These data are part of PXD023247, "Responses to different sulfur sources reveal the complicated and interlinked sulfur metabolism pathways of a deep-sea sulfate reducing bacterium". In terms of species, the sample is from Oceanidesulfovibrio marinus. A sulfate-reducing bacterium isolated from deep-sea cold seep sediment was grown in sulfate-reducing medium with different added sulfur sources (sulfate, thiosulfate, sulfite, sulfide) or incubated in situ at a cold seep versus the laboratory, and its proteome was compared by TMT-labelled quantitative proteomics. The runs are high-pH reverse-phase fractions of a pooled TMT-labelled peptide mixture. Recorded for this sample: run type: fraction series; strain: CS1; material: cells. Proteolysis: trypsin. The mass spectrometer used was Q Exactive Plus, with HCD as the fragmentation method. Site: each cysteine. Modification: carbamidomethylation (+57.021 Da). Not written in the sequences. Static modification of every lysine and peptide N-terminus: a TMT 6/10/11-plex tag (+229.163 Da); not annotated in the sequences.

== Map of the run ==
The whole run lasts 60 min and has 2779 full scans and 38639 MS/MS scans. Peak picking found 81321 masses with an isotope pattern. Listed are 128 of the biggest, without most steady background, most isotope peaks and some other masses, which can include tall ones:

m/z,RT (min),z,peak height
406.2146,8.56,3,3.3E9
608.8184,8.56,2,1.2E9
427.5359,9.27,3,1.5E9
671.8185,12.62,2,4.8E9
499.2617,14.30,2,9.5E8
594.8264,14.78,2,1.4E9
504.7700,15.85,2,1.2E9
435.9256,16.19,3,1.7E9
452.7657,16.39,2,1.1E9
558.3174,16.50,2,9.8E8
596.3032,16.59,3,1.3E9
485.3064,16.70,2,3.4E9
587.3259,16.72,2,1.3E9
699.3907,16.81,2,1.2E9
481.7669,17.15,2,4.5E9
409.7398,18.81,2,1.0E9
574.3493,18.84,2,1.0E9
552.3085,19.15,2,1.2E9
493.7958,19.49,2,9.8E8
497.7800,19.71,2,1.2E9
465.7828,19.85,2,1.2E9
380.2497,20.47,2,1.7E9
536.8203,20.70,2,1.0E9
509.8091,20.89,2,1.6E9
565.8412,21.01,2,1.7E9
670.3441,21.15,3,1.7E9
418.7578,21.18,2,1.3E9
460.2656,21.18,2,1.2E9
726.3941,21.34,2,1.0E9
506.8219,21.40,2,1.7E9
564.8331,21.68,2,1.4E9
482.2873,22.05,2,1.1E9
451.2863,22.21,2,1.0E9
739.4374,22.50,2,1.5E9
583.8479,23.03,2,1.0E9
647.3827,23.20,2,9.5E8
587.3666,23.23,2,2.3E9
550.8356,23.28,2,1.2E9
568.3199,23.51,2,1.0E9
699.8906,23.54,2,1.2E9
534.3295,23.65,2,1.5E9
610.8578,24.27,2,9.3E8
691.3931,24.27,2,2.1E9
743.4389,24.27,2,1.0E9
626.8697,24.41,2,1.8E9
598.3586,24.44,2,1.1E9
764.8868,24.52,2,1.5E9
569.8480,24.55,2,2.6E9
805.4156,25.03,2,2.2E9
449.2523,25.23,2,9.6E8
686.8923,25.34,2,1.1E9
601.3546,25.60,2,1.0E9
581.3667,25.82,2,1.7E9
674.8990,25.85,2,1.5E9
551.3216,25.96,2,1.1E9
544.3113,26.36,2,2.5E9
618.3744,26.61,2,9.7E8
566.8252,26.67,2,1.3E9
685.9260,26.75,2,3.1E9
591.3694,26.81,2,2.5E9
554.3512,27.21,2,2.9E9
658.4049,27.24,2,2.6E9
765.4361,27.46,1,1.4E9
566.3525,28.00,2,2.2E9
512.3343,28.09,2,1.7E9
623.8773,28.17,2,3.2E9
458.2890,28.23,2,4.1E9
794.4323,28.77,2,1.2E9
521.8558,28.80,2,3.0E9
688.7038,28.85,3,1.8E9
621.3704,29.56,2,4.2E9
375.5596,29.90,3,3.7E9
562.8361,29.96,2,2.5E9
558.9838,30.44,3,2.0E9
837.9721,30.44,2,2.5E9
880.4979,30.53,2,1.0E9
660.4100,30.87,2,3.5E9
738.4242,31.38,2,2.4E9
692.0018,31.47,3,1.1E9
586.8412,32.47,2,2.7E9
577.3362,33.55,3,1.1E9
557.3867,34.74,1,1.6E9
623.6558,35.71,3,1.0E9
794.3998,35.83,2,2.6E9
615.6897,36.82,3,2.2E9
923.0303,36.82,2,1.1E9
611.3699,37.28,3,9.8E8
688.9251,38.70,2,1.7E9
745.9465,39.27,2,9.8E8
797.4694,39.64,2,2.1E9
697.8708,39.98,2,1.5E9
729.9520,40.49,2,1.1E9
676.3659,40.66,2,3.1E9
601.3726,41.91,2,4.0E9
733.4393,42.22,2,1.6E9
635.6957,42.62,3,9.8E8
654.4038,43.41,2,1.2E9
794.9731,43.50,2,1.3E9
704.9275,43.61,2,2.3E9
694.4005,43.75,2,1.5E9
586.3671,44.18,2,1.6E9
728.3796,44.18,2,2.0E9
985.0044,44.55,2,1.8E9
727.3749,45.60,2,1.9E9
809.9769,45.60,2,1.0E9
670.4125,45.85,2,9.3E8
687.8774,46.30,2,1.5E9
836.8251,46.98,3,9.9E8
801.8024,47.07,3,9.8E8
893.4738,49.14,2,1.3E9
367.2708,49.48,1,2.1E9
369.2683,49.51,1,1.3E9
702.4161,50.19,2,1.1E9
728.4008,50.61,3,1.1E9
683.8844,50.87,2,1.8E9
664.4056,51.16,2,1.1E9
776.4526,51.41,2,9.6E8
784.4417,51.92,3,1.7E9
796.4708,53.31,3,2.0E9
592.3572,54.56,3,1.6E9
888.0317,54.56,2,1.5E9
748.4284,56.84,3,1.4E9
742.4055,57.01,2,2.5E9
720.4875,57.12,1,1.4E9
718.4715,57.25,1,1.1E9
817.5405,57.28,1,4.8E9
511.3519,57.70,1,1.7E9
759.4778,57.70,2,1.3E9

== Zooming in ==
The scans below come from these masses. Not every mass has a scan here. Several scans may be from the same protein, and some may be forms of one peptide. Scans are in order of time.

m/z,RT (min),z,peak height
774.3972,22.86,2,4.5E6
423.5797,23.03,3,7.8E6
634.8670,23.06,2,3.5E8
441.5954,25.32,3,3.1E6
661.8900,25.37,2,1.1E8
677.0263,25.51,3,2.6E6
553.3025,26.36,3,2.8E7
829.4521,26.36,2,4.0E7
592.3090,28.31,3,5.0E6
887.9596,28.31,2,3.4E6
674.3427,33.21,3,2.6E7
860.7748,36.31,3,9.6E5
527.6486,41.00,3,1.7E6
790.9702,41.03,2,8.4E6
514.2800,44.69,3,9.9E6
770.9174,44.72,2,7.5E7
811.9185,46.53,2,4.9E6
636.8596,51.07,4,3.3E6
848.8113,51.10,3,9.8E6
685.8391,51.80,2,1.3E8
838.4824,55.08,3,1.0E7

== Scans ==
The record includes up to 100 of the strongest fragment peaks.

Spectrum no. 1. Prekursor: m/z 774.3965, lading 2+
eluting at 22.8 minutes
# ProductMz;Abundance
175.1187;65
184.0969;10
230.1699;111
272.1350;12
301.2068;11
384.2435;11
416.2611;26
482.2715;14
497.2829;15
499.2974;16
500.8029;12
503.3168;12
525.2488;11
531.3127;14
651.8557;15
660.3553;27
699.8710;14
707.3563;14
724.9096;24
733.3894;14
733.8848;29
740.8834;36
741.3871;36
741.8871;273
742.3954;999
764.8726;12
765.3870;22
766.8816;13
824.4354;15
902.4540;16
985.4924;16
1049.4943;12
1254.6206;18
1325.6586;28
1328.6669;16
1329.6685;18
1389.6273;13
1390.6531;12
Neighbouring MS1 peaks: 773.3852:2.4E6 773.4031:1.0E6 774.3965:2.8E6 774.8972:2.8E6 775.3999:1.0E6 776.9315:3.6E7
Assigned peaks: 175.1187 y1 +R, 499.2974 y4 +PLN, 384.2435 b2 +PG, 531.3127 b3 +F, 660.3553 b4 +E, 902.4540 b7 +GGQ, 1049.4943 b8 +M(+15.99), 272.1350 y2-NH3, 482.2715 y4-NH3, 824.4354 y8-CH4SO, 985.4924 b8-CH4SO, 503.3168 a3, 742.3954 p-CH4SO^2, 765.3870 p-H2O^2, 230.1699 intact tag
Candidate sequences:
1) PGFEGGQM(+15.99)PLNR: high, 90%
Source protein: Large ribosomal subunit protein uL15 (rplO, A0A6P1ZGD1)

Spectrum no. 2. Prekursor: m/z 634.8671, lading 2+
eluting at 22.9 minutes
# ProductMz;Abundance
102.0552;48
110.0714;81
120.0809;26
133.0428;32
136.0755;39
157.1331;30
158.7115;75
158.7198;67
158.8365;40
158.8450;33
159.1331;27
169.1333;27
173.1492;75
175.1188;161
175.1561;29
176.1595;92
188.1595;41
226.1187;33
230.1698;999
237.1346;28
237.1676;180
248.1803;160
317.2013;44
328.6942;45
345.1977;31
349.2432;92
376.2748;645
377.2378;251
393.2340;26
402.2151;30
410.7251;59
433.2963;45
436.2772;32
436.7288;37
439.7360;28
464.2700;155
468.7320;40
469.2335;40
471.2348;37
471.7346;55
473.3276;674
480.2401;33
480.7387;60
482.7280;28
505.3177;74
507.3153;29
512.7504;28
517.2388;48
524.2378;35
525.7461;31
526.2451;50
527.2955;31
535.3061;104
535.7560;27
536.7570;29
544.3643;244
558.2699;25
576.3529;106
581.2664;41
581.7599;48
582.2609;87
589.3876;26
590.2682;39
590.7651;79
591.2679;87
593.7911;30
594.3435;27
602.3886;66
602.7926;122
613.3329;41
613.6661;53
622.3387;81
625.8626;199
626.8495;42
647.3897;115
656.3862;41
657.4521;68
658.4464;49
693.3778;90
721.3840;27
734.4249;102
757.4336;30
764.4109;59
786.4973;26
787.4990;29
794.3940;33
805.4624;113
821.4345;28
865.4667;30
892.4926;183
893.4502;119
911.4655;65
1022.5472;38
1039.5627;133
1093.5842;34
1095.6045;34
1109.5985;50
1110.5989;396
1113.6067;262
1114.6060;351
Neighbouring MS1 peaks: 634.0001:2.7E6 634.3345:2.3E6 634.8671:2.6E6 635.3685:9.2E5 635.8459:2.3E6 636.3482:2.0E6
Assigned peaks: 376.2748 y1 +K, 505.3177 y2 +E, 576.3529 y3 +A, 647.3897 y4 +A, 734.4249 y5 +S, 805.4624 y6 +A, 892.4926 y7 +S, 377.2378 b1 +F, 464.2700 b2 +S, 535.3061 b3 +A, 622.3387 b4 +S, 693.3778 b5 +A, 764.4109 b6 +A, 893.4502 b7 +E, 349.2432 a1, 436.2772 a2, 507.3153 a3, 594.3435 a4, 625.8626 p-H2O^2, 102.0552 imm. E, 120.0809 imm. F, 230.1698 intact tag
Candidate sequences:
1) FSASAAEK: very high, 99%
Source protein: Large ribosomal subunit protein uL15 (rplO, A0A6P1ZGD1)

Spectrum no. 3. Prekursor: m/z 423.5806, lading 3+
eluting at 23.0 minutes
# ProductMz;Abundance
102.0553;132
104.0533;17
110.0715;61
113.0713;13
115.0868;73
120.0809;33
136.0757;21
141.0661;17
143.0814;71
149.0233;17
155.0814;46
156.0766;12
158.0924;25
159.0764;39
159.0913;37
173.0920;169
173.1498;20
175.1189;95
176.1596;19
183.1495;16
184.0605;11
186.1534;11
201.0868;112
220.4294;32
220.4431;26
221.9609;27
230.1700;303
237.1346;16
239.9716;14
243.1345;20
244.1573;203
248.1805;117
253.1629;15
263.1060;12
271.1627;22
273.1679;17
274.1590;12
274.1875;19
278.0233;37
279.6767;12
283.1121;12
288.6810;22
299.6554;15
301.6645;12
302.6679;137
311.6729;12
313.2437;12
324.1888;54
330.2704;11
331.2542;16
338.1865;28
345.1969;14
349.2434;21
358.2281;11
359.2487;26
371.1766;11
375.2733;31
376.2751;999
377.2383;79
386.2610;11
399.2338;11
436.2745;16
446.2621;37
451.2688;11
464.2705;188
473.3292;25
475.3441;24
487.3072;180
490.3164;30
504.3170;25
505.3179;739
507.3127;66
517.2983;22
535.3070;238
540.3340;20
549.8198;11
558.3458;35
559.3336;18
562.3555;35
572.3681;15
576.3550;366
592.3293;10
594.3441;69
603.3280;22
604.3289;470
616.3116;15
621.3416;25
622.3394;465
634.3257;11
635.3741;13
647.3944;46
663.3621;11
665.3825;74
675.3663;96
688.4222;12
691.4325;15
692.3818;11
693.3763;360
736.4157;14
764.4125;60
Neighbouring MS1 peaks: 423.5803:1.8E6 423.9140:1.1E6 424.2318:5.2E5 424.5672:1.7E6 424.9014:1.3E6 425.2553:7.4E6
Same neutral mass as scan 2, in a different charge state and at about the same time. Shared peaks include scan 2's b3, b4, b5, b6, y1, y2, y3 and y4.
Assigned peaks: 376.2751 y1 +K, 505.3179 y2 +E, 253.1629 y2^2, 576.3550 y3 +A, 288.6810 y3^2, 647.3944 y4 +A, 377.2383 b1 +F, 464.2705 b2 +S, 535.3070 b3 +A, 622.3394 b4 +S, 693.3763 b5 +A, 764.4125 b6 +A, 359.2487 y1-NH3, 487.3072 y2-H2O, 244.1573 y2-H2O^2, 558.3458 y3-H2O, 559.3336 y3-NH3, 279.6767 y3-H2O^2, 446.2621 b2-H2O, 517.2983 b3-H2O, 604.3289 b4-H2O, 675.3663 b5-H2O, 349.2434 a1, 436.2745 a2, 507.3127 a3, 594.3441 a4, 665.3825 a5, 736.4157 a6, 115.0868 internal AA-CO, 141.0661 internal SA-H2O, 143.0814 internal AA, 159.0764 internal SA, 173.0920 internal AE-CO, 201.0868 internal AE, 102.0553 imm. E, 120.0809 imm. F, 230.1700 intact tag
Candidate sequences:
1) FSASAAEK: very high, 99%
Source protein: Large ribosomal subunit protein uL15 (rplO, A0A6P1ZGD1)

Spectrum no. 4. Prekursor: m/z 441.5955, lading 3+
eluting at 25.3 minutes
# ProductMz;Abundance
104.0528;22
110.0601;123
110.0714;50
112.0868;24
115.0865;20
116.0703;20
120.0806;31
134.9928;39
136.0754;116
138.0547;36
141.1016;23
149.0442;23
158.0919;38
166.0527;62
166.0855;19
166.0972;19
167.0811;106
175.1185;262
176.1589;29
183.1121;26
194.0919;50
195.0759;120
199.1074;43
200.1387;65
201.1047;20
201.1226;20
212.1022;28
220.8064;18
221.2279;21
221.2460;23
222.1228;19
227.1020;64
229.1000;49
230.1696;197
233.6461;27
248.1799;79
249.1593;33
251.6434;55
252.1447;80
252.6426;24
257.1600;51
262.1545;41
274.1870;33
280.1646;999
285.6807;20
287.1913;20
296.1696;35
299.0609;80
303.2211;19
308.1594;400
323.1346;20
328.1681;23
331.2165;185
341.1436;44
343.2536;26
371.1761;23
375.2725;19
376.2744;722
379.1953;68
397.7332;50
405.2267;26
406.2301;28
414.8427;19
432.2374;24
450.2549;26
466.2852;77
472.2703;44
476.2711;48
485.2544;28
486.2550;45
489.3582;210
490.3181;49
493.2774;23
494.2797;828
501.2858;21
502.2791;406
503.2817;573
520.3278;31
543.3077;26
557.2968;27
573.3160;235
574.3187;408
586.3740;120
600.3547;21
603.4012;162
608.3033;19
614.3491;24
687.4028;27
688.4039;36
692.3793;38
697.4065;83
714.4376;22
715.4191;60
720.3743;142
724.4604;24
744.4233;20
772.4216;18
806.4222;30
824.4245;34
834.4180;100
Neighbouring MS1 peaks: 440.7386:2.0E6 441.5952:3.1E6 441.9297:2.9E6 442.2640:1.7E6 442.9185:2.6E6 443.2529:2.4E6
Assigned peaks: 376.2744 y1 +K, 489.3582 y2 +L, 603.4012 y3 +N, 331.2165 b1 +T, 494.2797 b2 +Y, 720.3743 b4 +PE, 834.4180 b5 +N, 586.3740 y3-NH3, 714.4376 y4-H2O, 715.4191 y4-NH3, 476.2711 b2-H2O, 573.3160 b3-H2O, 303.2211 a1, 466.2852 a2, 692.3793 a4, 806.4222 a5, 323.1346 internal PEN-H2O, 341.1436 internal PEN, 136.0754 imm. Y, 230.1696 intact tag
Candidate sequences:
1) TYPENLK: very high, 98%
Source protein: Arylsulfatase (E8L03_07195, A0ABX6NDT6)

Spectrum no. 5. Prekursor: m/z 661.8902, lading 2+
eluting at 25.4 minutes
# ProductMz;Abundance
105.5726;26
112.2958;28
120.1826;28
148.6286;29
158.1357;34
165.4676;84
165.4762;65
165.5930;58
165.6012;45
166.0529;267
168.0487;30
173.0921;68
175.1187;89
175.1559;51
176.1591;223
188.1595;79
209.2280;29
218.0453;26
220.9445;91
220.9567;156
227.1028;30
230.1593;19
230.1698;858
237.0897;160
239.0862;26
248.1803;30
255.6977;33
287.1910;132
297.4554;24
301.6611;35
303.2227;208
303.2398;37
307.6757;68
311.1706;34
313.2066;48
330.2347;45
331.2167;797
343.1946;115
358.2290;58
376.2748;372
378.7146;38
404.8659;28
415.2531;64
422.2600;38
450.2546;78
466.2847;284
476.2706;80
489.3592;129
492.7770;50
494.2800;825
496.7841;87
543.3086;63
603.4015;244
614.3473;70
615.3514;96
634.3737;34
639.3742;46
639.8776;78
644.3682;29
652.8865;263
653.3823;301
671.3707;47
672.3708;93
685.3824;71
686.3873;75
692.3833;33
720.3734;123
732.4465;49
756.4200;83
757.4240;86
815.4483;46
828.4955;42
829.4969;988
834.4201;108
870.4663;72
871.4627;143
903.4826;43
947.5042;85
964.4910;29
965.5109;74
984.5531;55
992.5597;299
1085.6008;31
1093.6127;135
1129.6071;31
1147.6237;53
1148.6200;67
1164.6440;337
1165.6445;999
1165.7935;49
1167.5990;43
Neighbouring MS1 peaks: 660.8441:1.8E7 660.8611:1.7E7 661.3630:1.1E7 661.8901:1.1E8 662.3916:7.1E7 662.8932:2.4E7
The same neutral mass as scan 4, in a different charge state and at about the same time. Shared peaks include that scan's b1, b2, b4, b5, y1, y2 and y3.
Assigned peaks: 376.2748 y1 +K, 489.3592 y2 +L, 603.4015 y3 +N, 732.4465 y4 +E, 829.4969 y5 +P, 415.2531 y5^2, 992.5597 y6 +Y, 496.7841 y6^2, 331.2167 b1 +T, 494.2800 b2 +Y, 720.3734 b4 +PE, 834.4201 b5 +N, 947.5042 b6 +L, 476.2706 b2-H2O, 303.2227 a1, 466.2847 a2, 692.3833 a4, 652.8865 p-H2O^2, 227.1028 internal PE, 230.1698 intact tag, 653.3823 p-H2O^2 13C
Candidate sequences:
1) TYPENLK: very high, 99%
Source protein: Arylsulfatase (E8L03_07195, A0ABX6NDT6)

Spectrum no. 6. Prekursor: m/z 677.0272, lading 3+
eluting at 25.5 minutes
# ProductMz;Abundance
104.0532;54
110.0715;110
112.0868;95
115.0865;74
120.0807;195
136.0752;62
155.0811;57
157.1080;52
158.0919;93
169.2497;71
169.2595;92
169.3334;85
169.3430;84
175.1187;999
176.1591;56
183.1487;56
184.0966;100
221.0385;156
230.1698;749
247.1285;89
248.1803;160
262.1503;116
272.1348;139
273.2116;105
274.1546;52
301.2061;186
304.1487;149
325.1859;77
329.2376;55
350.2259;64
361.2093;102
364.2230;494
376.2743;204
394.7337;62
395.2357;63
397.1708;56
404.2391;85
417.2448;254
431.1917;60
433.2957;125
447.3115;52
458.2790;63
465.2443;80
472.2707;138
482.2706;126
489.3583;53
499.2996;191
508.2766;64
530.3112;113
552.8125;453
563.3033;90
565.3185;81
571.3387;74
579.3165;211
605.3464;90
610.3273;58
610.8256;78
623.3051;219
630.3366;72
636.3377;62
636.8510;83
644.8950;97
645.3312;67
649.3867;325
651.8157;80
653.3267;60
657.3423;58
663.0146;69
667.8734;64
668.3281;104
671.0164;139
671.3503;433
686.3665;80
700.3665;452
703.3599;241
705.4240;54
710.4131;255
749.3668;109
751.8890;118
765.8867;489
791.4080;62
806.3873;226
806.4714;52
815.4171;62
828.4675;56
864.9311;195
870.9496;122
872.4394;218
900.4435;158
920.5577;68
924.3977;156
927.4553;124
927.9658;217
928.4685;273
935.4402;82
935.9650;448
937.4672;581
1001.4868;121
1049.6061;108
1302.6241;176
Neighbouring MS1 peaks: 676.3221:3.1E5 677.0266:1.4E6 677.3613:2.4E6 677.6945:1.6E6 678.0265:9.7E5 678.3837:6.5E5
Assigned peaks: 175.1187 y1 +R, 499.2996 y4 +PLN, 630.3366 y5 +M, 815.4171 y7 +GQ, 872.4394 y8 +G, 1001.4868 y9 +E, 1302.6241 y12 +PGF, 651.8157 y12^2, 864.9311 y17^2, 301.2061 b1 +A, 472.2707 b4 +GGG, 571.3387 b5 +V, 364.2230 b6^2 +R, 579.3165 b10^2, 636.3377 b12^2 +GG, 700.3665 b13^2 +Q, 765.8867 b14^2 +M, 870.9496 b16^2 +PL, 157.1080 y1-H2O, 158.0919 y1-NH3, 272.1348 y2-NH3, 482.2706 y4-NH3, 710.4131 b6-NH3, 404.2391 b7-NH3^2, 273.2116 a1, 671.0164 p-H2O^3, 671.3503 p-NH3^3, 155.0811 internal PG, 325.1859 internal PLN, 431.1917 internal PGFE, 104.0532 imm. M, 112.0868 imm. R-NH3, 120.0807 imm. F, 230.1698 intact tag
Candidate sequences:
1) AGGGVRPGFEGGQMPLNR: very high, 99%
Source protein: Large ribosomal subunit protein uL15 (rplO, A0A6P1ZGD1)

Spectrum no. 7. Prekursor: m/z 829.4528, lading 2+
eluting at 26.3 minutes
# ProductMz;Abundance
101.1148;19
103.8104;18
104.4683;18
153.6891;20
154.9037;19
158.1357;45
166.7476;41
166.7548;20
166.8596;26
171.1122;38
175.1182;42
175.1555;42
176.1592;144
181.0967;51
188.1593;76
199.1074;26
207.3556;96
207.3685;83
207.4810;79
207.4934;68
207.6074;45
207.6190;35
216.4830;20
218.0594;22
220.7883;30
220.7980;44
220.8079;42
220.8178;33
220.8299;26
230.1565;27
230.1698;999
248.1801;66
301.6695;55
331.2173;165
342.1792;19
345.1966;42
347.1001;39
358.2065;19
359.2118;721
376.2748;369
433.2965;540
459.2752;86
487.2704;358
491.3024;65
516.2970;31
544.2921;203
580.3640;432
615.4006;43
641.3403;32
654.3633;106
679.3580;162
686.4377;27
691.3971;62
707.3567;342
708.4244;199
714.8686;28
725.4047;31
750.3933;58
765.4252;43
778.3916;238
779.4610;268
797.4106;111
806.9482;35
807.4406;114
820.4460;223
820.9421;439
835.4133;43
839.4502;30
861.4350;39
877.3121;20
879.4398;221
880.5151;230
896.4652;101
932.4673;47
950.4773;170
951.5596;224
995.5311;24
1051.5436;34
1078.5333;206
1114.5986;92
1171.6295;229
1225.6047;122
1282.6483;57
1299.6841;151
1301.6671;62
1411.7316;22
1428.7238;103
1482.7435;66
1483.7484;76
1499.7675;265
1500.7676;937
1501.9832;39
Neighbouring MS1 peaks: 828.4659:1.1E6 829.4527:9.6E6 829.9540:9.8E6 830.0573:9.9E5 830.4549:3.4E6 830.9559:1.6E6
Assigned peaks: 376.2748 y1 +K, 433.2965 y2 +G, 580.3640 y3 +F, 708.4244 y4 +Q, 779.4610 y5 +A, 880.5151 y6 +T, 1114.5986 y8 +YA, 1171.6295 y9 +G, 1299.6841 y10 +Q, 359.2118 b1 +E, 487.2704 b2 +Q, 544.2921 b3 +G, 707.3567 b4 +Y, 778.3916 b5 +A, 879.4398 b6 +T, 950.4773 b7 +A, 1078.5333 b8 +Q, 1225.6047 b9 +F, 691.3971 y4-NH3, 641.3403 y10-H2O^2, 861.4350 b6-H2O, 932.4673 b7-H2O, 331.2173 a1, 459.2752 a2, 516.2970 a3, 679.3580 a4, 750.3933 a5, 820.4460 p-H2O^2, 820.9421 p-NH3^2, 230.1698 intact tag
Candidate sequences:
1) EQGYATAQFGK: very high, 99%
Source protein: Arylsulfatase (E8L03_07195, A0ABX6NDT6)

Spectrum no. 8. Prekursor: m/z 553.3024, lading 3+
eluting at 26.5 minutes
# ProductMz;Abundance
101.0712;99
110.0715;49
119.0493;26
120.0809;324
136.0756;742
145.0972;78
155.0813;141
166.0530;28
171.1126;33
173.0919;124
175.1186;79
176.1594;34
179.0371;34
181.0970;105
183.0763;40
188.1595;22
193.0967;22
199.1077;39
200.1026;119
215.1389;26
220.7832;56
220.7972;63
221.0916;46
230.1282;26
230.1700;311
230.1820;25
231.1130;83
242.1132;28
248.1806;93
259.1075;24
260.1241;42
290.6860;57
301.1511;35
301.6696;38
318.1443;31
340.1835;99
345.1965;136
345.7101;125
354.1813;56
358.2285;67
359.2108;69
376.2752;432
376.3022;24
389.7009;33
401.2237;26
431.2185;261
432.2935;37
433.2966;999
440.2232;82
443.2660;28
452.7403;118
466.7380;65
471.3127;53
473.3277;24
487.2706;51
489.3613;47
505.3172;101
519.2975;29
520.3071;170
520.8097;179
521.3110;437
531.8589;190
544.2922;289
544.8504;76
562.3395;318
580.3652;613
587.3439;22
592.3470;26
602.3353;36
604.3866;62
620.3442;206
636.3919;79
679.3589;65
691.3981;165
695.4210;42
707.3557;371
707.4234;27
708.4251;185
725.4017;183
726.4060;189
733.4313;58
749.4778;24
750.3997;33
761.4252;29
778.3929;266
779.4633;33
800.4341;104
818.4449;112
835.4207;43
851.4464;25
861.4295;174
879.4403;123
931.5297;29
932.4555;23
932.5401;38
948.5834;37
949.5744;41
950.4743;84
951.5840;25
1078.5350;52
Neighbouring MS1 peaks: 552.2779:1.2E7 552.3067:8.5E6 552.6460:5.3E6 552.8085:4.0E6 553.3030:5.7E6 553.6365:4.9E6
Same neutral mass as scan 7, in a different charge state and at about the same time. The peaks in common include scan 7's b6, b7, b8, y1, y2, y3, y4 and y5.
Assigned peaks: 376.2752 y1 +K, 433.2966 y2 +G, 580.3652 y3 +F, 290.6860 y3^2, 708.4251 y4 +Q, 779.4633 y5 +A, 359.2108 b1 +E, 487.2706 b2 +Q, 544.2922 b3 +G, 707.3557 b4 +Y, 778.3929 b5 +A, 879.4403 b6 +T, 950.4743 b7 +A, 1078.5350 b8 +Q, 691.3981 y4-NH3, 861.4295 b6-H2O, 679.3589 a4, 750.3997 a5, 851.4464 a6, 145.0972 internal AT-CO, 155.0813 internal AT-H2O, 173.0919 internal AT, 193.0967 internal GY-CO, 200.1026 internal AQ, 221.0916 internal GY, 301.1511 internal TAQ, 101.0712 imm. Q, 120.0809 imm. F, 136.0756 imm. Y, 230.1700 intact tag
Candidate sequences:
1) EQGYATAQFGK: very high, 99%
Source protein: Arylsulfatase (E8L03_07195, A0ABX6NDT6)

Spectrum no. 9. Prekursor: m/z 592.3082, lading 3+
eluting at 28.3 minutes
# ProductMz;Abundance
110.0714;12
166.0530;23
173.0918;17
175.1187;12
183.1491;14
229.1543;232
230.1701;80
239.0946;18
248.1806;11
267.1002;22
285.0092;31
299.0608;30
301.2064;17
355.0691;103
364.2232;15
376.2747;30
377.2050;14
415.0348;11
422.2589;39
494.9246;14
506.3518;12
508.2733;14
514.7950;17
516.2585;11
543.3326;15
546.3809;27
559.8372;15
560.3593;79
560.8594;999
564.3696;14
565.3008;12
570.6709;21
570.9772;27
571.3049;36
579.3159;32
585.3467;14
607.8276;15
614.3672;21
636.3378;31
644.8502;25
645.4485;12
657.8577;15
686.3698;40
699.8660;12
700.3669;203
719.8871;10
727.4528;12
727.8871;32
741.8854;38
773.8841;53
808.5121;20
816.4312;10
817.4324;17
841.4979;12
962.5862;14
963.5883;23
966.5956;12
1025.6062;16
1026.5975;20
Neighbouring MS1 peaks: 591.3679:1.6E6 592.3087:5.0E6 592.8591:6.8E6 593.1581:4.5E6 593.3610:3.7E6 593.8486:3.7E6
Against scan 6, this peptide measures about 254.16 Da lighter. The peaks in common include scan 6's b1, b6^2, b10^2, b12^2 and b13^2.
Assigned peaks: 229.1543 y2 +PL, 301.2064 b1 +A, 364.2232 b6^2, 514.7950 b9^2 +PGF, 579.3159 b10^2 +E, 607.8276 b11^2 +G, 636.3378 b12^2 +G, 700.3669 b13^2 +Q, 773.8841 b14^2 +M(+15.99), 570.9772 p-CH4SO^3, 230.1701 intact tag
Candidate sequences:
1) AGGGVRPGFEGGQM(+15.99)PL: very high, 99%
Source protein: Large ribosomal subunit protein uL15 (rplO, A0A6P1ZGD1)

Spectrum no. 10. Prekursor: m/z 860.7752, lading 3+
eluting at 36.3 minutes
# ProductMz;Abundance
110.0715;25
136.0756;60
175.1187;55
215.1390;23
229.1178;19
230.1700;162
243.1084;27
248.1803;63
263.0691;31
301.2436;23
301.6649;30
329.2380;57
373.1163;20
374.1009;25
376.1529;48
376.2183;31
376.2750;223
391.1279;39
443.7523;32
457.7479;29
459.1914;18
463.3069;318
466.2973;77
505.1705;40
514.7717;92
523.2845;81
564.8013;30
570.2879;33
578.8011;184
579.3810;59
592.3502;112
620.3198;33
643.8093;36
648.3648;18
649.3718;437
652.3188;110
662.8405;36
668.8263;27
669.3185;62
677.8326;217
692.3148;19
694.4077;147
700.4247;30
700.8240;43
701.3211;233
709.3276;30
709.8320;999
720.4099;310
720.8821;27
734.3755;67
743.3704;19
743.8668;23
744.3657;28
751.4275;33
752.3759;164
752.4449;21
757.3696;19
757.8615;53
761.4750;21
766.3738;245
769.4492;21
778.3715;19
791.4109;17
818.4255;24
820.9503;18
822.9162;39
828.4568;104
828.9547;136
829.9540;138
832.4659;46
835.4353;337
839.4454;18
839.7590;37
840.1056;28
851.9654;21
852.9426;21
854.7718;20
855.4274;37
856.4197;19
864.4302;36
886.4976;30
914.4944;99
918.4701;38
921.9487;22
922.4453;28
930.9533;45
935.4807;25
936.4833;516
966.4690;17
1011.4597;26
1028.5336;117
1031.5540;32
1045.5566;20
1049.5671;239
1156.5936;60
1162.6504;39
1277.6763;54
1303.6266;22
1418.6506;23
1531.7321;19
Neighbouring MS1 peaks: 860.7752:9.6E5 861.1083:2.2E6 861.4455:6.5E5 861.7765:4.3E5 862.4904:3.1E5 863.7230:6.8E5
Assigned peaks: 376.2750 y1 +K, 463.3069 y2 +S, 592.3502 y3 +E, 649.3718 y4 +G, 720.4099 y5 +A, 835.4353 y6 +D, 936.4833 y7 +T, 1049.5671 y8 +L, 1162.6504 y9 +L, 1277.6763 y10 +D, 329.2380 b1 +V, 466.2973 b2 +H, 579.3810 b3 +L, 694.4077 b4 +D, 751.4275 b5 +G, 376.2183 b5^2, 914.4944 b6 +Y, 457.7479 b6^2, 1028.5336 b7 +N, 514.7717 b7^2, 1156.5936 b8 +Q, 578.8011 b8^2, 1303.6266 b9 +M(+15.99), 652.3188 b9^2, 1418.6506 b10 +D, 709.8320 b10^2, 1531.7321 b11 +L, 766.3738 b11^2, 822.9162 b12^2 +L, 930.9533 b14^2 +TD, 966.4690 b15^2 +A, 918.4701 y7-H2O, 1031.5540 y8-H2O, 570.2879 b8-NH3^2, 643.8093 b9-NH3^2, 700.8240 b10-H2O^2, 701.3211 b10-NH3^2, 757.3696 b11-H2O^2, 757.8615 b11-NH3^2, 864.4302 b13-H2O^2, 921.9487 b14-H2O^2, 922.4453 b14-NH3^2, 301.2436 a1, 886.4976 a6, 854.7718 p-H2O^3, 215.1390 internal LT, 229.1178 internal LD, 243.1084 internal NQ, 263.0691 internal M(+15.99)D, 376.1529 internal M(+15.99)DL, 391.1279 internal QM(+15.99)D, 505.1705 internal NQM(+15.99)D, 110.0715 imm. H, 136.0756 imm. Y, 230.1700 intact tag
Candidate sequences:
1) VHLDGYNQM(+15.99)DLLTDAGESK: very high, 99%
Source protein: Arylsulfatase (E8L03_07195, A0ABX6NDT6)

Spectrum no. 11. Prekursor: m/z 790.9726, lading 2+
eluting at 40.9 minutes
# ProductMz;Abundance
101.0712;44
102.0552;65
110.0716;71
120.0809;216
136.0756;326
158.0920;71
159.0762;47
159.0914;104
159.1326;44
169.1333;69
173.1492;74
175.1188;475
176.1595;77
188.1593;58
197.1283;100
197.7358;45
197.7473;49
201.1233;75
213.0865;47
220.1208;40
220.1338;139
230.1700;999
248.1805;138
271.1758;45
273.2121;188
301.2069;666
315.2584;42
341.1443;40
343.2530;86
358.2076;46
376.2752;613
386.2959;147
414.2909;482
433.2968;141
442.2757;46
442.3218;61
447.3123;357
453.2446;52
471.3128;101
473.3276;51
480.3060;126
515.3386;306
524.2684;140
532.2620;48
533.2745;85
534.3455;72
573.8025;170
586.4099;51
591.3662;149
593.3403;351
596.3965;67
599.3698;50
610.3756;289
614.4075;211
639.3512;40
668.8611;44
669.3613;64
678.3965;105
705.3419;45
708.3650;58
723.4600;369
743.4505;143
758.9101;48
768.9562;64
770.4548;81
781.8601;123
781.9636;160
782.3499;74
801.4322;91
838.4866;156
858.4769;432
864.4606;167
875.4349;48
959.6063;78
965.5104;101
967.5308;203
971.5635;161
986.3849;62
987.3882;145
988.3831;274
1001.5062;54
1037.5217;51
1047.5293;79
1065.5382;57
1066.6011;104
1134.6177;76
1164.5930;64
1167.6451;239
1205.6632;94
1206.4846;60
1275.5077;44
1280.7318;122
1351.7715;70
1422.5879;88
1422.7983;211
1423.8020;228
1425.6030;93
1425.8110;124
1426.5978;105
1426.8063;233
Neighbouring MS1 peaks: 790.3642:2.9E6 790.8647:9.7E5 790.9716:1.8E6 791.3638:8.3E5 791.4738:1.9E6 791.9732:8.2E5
Assigned peaks: 376.2752 y1 +K, 447.3123 y2 +A, 610.3756 y3 +Y, 723.4600 y4 +I, 838.4866 y5 +D, 967.5308 y6 +E, 1066.6011 y7 +V, 1167.6451 y8 +T, 1280.7318 y9 +I, 301.2069 b1 +A, 414.2909 b2 +I, 515.3386 b3 +T, 614.4075 b4 +V, 743.4505 b5 +E, 858.4769 b6 +D, 971.5635 b7 +I, 1134.6177 b8 +Y, 1205.6632 b9 +A, 596.3965 b4-H2O, 273.2121 a1, 386.2959 a2, 586.4099 a4, 781.9636 p-H2O^2, 201.1233 internal TV, 102.0552 imm. E, 136.0756 imm. Y, 230.1700 intact tag
Candidate sequences:
1) AITVEDIYAK: very high, 99%
Source protein: Large ribosomal subunit protein uL15 (rplO, A0A6P1ZGD1)

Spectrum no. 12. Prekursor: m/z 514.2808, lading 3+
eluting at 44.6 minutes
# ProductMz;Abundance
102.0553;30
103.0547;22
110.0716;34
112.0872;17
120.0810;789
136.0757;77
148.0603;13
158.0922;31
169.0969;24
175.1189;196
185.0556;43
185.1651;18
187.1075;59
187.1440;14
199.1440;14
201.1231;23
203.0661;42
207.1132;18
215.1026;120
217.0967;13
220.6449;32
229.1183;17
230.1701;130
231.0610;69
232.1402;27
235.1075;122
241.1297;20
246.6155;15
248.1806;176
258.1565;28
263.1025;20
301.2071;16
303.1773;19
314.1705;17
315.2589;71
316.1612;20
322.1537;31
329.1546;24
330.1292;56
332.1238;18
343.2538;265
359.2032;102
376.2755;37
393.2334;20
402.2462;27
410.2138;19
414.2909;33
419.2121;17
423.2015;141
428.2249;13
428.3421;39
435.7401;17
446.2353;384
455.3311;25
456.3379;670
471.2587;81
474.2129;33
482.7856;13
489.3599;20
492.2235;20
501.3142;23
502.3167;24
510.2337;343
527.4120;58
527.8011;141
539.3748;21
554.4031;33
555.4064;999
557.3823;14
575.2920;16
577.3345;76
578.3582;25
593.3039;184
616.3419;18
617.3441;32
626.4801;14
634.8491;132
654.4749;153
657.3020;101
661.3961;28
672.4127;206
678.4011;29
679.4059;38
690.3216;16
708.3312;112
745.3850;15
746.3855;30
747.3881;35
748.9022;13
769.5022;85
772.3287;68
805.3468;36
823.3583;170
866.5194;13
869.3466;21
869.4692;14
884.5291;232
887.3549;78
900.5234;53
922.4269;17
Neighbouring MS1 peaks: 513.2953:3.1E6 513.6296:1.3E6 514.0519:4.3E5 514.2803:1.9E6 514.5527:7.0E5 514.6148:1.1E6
Assigned peaks: 175.1189 y1 +R, 322.1537 y2 +M(+15.99), 423.2015 y3 +T, 510.2337 y4 +S, 657.3020 y5 +F, 329.1546 y5^2, 772.3287 y6 +D, 887.3549 y7 +D, 343.2538 b1 +I, 456.3379 b2 +L, 555.4064 b3 +V, 654.4749 b4 +V, 769.5022 b5 +D, 884.5291 b6 +D, 158.0922 y1-NH3, 258.1565 y2-CH4SO, 359.2032 y3-CH4SO, 446.2353 y4-CH4SO, 492.2235 y4-H2O, 246.6155 y4-H2O^2, 593.3039 y5-CH4SO, 708.3312 y6-CH4SO, 823.3583 y7-CH4SO, 869.3466 y7-H2O, 922.4269 y8-CH4SO, 866.5194 b6-H2O, 315.2589 a1, 428.3421 a2, 527.4120 a3, 626.4801 a4, 187.1075 internal VD-CO, 199.1440 internal VV, 203.0661 internal DD-CO, 207.1132 internal FS-CO, 215.1026 internal VD, 217.0967 internal FS-H2O, 231.0610 internal DD, 235.1075 internal FS, 263.1025 internal DF, 314.1705 internal VVD, 330.1292 internal VDD, 112.0872 imm. R-NH3, 120.0810 imm. F, 230.1701 intact tag
Candidate sequences:
1) ILVVDDFSTM(+15.99)R: very high, 99%
Source protein: Response regulator (DQK91_15545, A0A6P1ZEN5)

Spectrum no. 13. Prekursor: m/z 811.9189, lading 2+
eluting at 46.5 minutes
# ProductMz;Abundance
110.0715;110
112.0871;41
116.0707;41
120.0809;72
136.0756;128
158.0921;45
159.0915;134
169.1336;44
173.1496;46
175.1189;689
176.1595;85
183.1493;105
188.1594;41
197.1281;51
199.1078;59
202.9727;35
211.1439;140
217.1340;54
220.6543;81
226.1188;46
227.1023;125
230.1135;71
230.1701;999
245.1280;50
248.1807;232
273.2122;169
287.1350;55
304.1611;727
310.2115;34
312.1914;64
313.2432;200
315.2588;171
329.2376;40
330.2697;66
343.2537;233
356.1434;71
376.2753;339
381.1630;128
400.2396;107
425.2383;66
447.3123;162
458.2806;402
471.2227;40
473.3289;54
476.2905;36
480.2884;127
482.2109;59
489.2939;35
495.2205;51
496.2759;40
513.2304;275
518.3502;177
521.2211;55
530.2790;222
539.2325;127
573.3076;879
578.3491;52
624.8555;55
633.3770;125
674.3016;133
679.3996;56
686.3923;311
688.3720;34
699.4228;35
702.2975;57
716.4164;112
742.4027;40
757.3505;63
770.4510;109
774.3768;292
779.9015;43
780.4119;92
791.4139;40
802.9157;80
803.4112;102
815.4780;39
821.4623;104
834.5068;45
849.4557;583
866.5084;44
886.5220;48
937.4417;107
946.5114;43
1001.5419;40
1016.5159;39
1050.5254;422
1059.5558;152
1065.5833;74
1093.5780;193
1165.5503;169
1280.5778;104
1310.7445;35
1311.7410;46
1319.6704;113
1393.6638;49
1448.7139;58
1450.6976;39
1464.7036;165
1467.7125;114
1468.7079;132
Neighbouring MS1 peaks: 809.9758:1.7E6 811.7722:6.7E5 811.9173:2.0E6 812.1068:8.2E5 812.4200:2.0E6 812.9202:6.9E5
Assigned peaks: 175.1189 y1 +R, 304.1611 y2 +E, 774.3768 y6, 937.4417 y7 +Y, 1050.5254 y8 +L, 1165.5503 y9 +D, 1280.5778 y10 +N(+0.98), 343.2537 b1 +L, 458.2806 b2 +N(+0.98), 573.3076 b3 +D, 686.3923 b4 +L, 849.4557 b5 +Y, 946.5114 b6 +P, 1093.5780 b7 +F, 1319.6704 b9 +PE, 1448.7139 b10 +E, 158.0921 y1-NH3, 287.1350 y2-NH3, 513.2304 y4-NH3, 757.3505 y6-NH3, 315.2588 a1, 821.4623 a5, 1065.5833 a7, 802.9157 p-H2O^2, 199.1078 internal PE-CO, 217.1340 internal PF-CO, 227.1023 internal PE, 245.1280 internal PF, 356.1434 internal PEE, 471.2227 internal PFPE, 112.0871 imm. R-NH3, 120.0809 imm. F, 136.0756 imm. Y, 230.1701 intact tag, 803.4112 p-H2O^2 13C
Candidate sequences:
1) LN(+0.98)DLYPFPEER: very high, 99%
Source protein: Large ribosomal subunit protein uL15 (rplO, A0A6P1ZGD1)

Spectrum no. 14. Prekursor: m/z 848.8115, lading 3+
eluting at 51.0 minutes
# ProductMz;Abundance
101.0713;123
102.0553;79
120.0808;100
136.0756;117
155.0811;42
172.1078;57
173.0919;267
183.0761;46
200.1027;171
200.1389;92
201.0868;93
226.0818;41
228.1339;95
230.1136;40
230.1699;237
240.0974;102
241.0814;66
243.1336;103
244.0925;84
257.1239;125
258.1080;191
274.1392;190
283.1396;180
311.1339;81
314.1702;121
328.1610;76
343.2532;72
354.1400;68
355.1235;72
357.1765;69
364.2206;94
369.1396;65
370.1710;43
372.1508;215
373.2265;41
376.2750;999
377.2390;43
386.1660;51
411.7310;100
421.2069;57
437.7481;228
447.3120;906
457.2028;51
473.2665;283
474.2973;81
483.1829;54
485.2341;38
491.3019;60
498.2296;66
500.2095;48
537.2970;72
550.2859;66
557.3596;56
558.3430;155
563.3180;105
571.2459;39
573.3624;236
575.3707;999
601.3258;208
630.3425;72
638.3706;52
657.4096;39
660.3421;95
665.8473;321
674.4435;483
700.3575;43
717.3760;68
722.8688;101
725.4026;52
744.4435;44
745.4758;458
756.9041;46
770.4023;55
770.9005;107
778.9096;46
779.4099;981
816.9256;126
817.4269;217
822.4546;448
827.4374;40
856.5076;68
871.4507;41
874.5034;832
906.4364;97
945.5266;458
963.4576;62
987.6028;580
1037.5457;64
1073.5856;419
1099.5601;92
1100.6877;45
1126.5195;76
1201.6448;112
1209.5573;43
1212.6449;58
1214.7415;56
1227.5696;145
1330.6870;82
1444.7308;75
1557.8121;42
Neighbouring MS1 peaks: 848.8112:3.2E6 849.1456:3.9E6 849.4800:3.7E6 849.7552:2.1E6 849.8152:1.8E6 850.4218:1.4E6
Assigned peaks: 376.2750 y1 +K, 447.3120 y2 +A, 575.3707 y3 +Q, 674.4435 y4 +V, 745.4758 y5 +A, 987.6028 y7 +IE, 1100.6877 y8 +I, 343.2532 b1 +L, 474.2973 b2 +M, 573.3624 b3 +V, 945.5266 b7, 1073.5856 b8 +Q, 1201.6448 b9 +Q, 1330.6870 b10 +E, 1444.7308 b11 +N, 1557.8121 b12 +I, 557.3596 y3-H2O, 558.3430 y3-NH3, 657.4096 y4-NH3, 856.5076 y6-H2O, 155.0811 internal TA-H2O, 172.1078 internal AQ-CO, 173.0919 internal TA, 183.0761 internal AE-H2O, 200.1027 internal AQ, 200.1389 internal NI-CO, 201.0868 internal AE, 226.0818 internal EN-H2O, 228.1339 internal NI, 230.1136 internal QE-CO, 240.0974 internal QE-H2O, 243.1336 internal IE, 244.0925 internal EN, 257.1239 internal QQ, 258.1080 internal QE, 314.1702 internal IEA, 328.1610 internal AQQ, 354.1400 internal QEN-H2O, 357.1765 internal ENI, 372.1508 internal QEN, 386.1660 internal QQE, 457.2028 internal EAQQ, 485.2341 internal QENI, 500.2095 internal QQEN, 101.0713 imm. Q, 102.0553 imm. E, 230.1699 intact tag
Candidate sequences:
1) LMVTAEAQQENIIEAVQAK: very high, 99%
Source protein: Response regulator (DQK91_15545, A0A6P1ZEN5)

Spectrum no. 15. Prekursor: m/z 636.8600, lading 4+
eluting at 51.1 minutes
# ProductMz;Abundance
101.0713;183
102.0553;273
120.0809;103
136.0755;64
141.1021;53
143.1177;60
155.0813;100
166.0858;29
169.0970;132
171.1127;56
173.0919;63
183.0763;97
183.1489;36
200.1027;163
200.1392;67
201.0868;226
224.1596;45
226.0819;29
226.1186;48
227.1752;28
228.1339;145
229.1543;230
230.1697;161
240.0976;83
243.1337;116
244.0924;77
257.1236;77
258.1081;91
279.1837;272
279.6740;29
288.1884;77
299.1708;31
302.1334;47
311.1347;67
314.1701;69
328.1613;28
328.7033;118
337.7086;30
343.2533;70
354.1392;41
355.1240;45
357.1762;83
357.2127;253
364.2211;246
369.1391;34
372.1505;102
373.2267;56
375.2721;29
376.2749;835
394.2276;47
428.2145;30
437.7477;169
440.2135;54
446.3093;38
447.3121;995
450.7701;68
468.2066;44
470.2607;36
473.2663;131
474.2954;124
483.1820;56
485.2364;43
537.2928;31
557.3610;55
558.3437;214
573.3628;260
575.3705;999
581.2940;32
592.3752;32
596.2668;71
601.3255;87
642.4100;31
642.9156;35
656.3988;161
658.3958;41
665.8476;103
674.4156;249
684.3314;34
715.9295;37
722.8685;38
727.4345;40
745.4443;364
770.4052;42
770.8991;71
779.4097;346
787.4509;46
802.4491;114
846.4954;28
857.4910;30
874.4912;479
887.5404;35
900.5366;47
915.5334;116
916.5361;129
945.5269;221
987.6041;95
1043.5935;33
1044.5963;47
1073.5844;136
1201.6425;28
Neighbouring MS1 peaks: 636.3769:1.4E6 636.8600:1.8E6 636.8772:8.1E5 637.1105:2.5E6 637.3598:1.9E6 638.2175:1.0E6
The same neutral mass as scan 14, at another charge and at about the same time. Recurring here: scan 14's b3, b7, b8, b9, y1, y2, y3 and y7.
Assigned peaks: 376.2749 y1 +K, 447.3121 y2 +A, 224.1596 y2^2, 575.3705 y3 +Q, 288.1884 y3^2, 987.6041 y7, 343.2533 b1 +L, 474.2954 b2 +M, 573.3628 b3 +V, 674.4156 b4 +T, 745.4443 b5 +A, 874.4912 b6 +E, 945.5269 b7 +A, 1073.5844 b8 +Q, 1201.6425 b9 +Q, 557.3610 y3-H2O, 558.3437 y3-NH3, 279.6740 y3-NH3^2, 857.4910 y6-NH3, 656.3988 b4-H2O, 727.4345 b5-H2O, 846.4954 a6, 143.1177 internal AV-CO, 155.0813 internal TA-H2O, 171.1127 internal AV, 173.0919 internal TA, 183.0763 internal AE-H2O, 200.1027 internal AQ, 200.1392 internal NI-CO, 201.0868 internal AE, 226.0819 internal EN-H2O, 227.1752 internal II, 228.1339 internal NI, 240.0976 internal QE-H2O, 243.1337 internal IE, 244.0924 internal EN, 257.1236 internal QQ, 258.1081 internal QE, 299.1708 internal AVQ, 302.1334 internal TAE, 314.1701 internal IEA, 328.1613 internal AQQ, 354.1392 internal QEN-H2O, 357.1762 internal ENI, 372.1505 internal QEN, 428.2145 internal EAVQ, 470.2607 internal ENII, 485.2364 internal QENI, 101.0713 imm. Q, 102.0553 imm. E, 230.1697 intact tag
Candidate sequences:
1) LMVTAEAQQENIIEAVQAK: very high, 99%
Source protein: Response regulator (DQK91_15545, A0A6P1ZEN5)

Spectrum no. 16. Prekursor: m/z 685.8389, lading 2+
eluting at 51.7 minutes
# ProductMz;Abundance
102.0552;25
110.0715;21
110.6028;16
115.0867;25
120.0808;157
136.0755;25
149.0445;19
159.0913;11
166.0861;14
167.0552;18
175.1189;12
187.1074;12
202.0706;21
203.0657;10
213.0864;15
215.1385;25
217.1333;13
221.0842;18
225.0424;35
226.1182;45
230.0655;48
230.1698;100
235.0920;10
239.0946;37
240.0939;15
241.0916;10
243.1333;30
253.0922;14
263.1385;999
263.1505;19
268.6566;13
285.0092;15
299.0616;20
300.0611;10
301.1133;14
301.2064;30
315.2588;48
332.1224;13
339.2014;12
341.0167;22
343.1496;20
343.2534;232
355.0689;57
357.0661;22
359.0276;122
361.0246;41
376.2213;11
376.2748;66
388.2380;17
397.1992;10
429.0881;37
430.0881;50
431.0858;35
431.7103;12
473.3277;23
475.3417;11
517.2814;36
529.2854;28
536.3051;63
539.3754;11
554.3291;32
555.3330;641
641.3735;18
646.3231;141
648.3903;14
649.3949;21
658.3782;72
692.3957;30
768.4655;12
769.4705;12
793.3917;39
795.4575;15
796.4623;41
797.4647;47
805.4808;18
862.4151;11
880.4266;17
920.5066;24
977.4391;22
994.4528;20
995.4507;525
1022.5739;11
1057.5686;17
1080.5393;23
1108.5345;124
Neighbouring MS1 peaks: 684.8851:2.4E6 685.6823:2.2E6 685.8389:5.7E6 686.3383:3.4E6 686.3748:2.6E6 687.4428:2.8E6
Assigned peaks: 166.0861 y1 +F, 263.1385 y2 +P, 376.2213 y3 +L, 301.2064 b1 +A, 388.2380 b2 +S, 517.2814 b3 +E, 646.3231 b4 +E, 793.3917 b5 +F, 880.4266 b6 +S, 995.4507 b7 +D, 1108.5345 b8 +L, 862.4151 b6-H2O, 977.4391 b7-H2O, 1080.5393 a8, 203.0657 internal SD, 102.0552 imm. E, 120.0808 imm. F, 230.1698 intact tag
Candidate sequences:
1) ASEEFSDLPF: very high, 99%
Source protein: Response regulator (DQK91_15545, A0A6P1ZEN5)

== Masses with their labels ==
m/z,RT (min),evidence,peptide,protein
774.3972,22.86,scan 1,PGFEGGQM(+15.99)PLNR,rplO
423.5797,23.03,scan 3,FSASAAEK,rplO
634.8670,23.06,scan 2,FSASAAEK,rplO
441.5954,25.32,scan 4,TYPENLK,Arylsulfatase (A0ABX6NDT6)
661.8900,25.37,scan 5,TYPENLK,Arylsulfatase (A0ABX6NDT6)
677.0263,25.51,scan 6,AGGGVRPGFEGGQMPLNR,rplO
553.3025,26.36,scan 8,EQGYATAQFGK,Arylsulfatase (A0ABX6NDT6)
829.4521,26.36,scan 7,EQGYATAQFGK,Arylsulfatase (A0ABX6NDT6)
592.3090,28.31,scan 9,AGGGVRPGFEGGQM(+15.99)PL,rplO
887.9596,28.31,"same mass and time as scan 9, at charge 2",AGGGVRPGFEGGQM(+15.99)PL,rplO
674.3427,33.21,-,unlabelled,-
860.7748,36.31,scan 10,VHLDGYNQM(+15.99)DLLTDAGESK,Arylsulfatase (A0ABX6NDT6)
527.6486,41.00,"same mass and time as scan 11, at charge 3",AITVEDIYAK,rplO
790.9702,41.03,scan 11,AITVEDIYAK,rplO
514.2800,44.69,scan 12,ILVVDDFSTM(+15.99)R,Response regulator (A0A6P1ZEN5)
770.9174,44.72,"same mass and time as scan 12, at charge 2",ILVVDDFSTM(+15.99)R,Response regulator (A0A6P1ZEN5)
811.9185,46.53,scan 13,LN(+0.98)DLYPFPEER,rplO
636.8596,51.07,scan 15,LMVTAEAQQENIIEAVQAK,Response regulator (A0A6P1ZEN5)
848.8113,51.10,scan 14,LMVTAEAQQENIIEAVQAK,Response regulator (A0A6P1ZEN5)
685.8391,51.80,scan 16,ASEEFSDLPF,Response regulator (A0A6P1ZEN5)
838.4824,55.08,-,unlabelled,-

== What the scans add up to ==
- Scans 1, 2, 3, 6, 9, 11 and 13: 6 peptides of Large ribosomal subunit protein uL15 (rplO, A0A6P1ZGD1). These scans cover residues 3-13, 42-59, 91-100 and 128-135 of its 161 residues.
- Scans 4, 5, 7, 8 and 10: 3 peptides of Arylsulfatase (E8L03_07195, A0ABX6NDT6). These scans cover residues 122-132, 168-174 and 402-420 of its 544 residues.
- Scans 12, 14, 15 and 16: 3 peptides of Response regulator (DQK91_15545, A0A6P1ZEN5). These scans cover residues 9-19 and 75-103 of its 126 residues.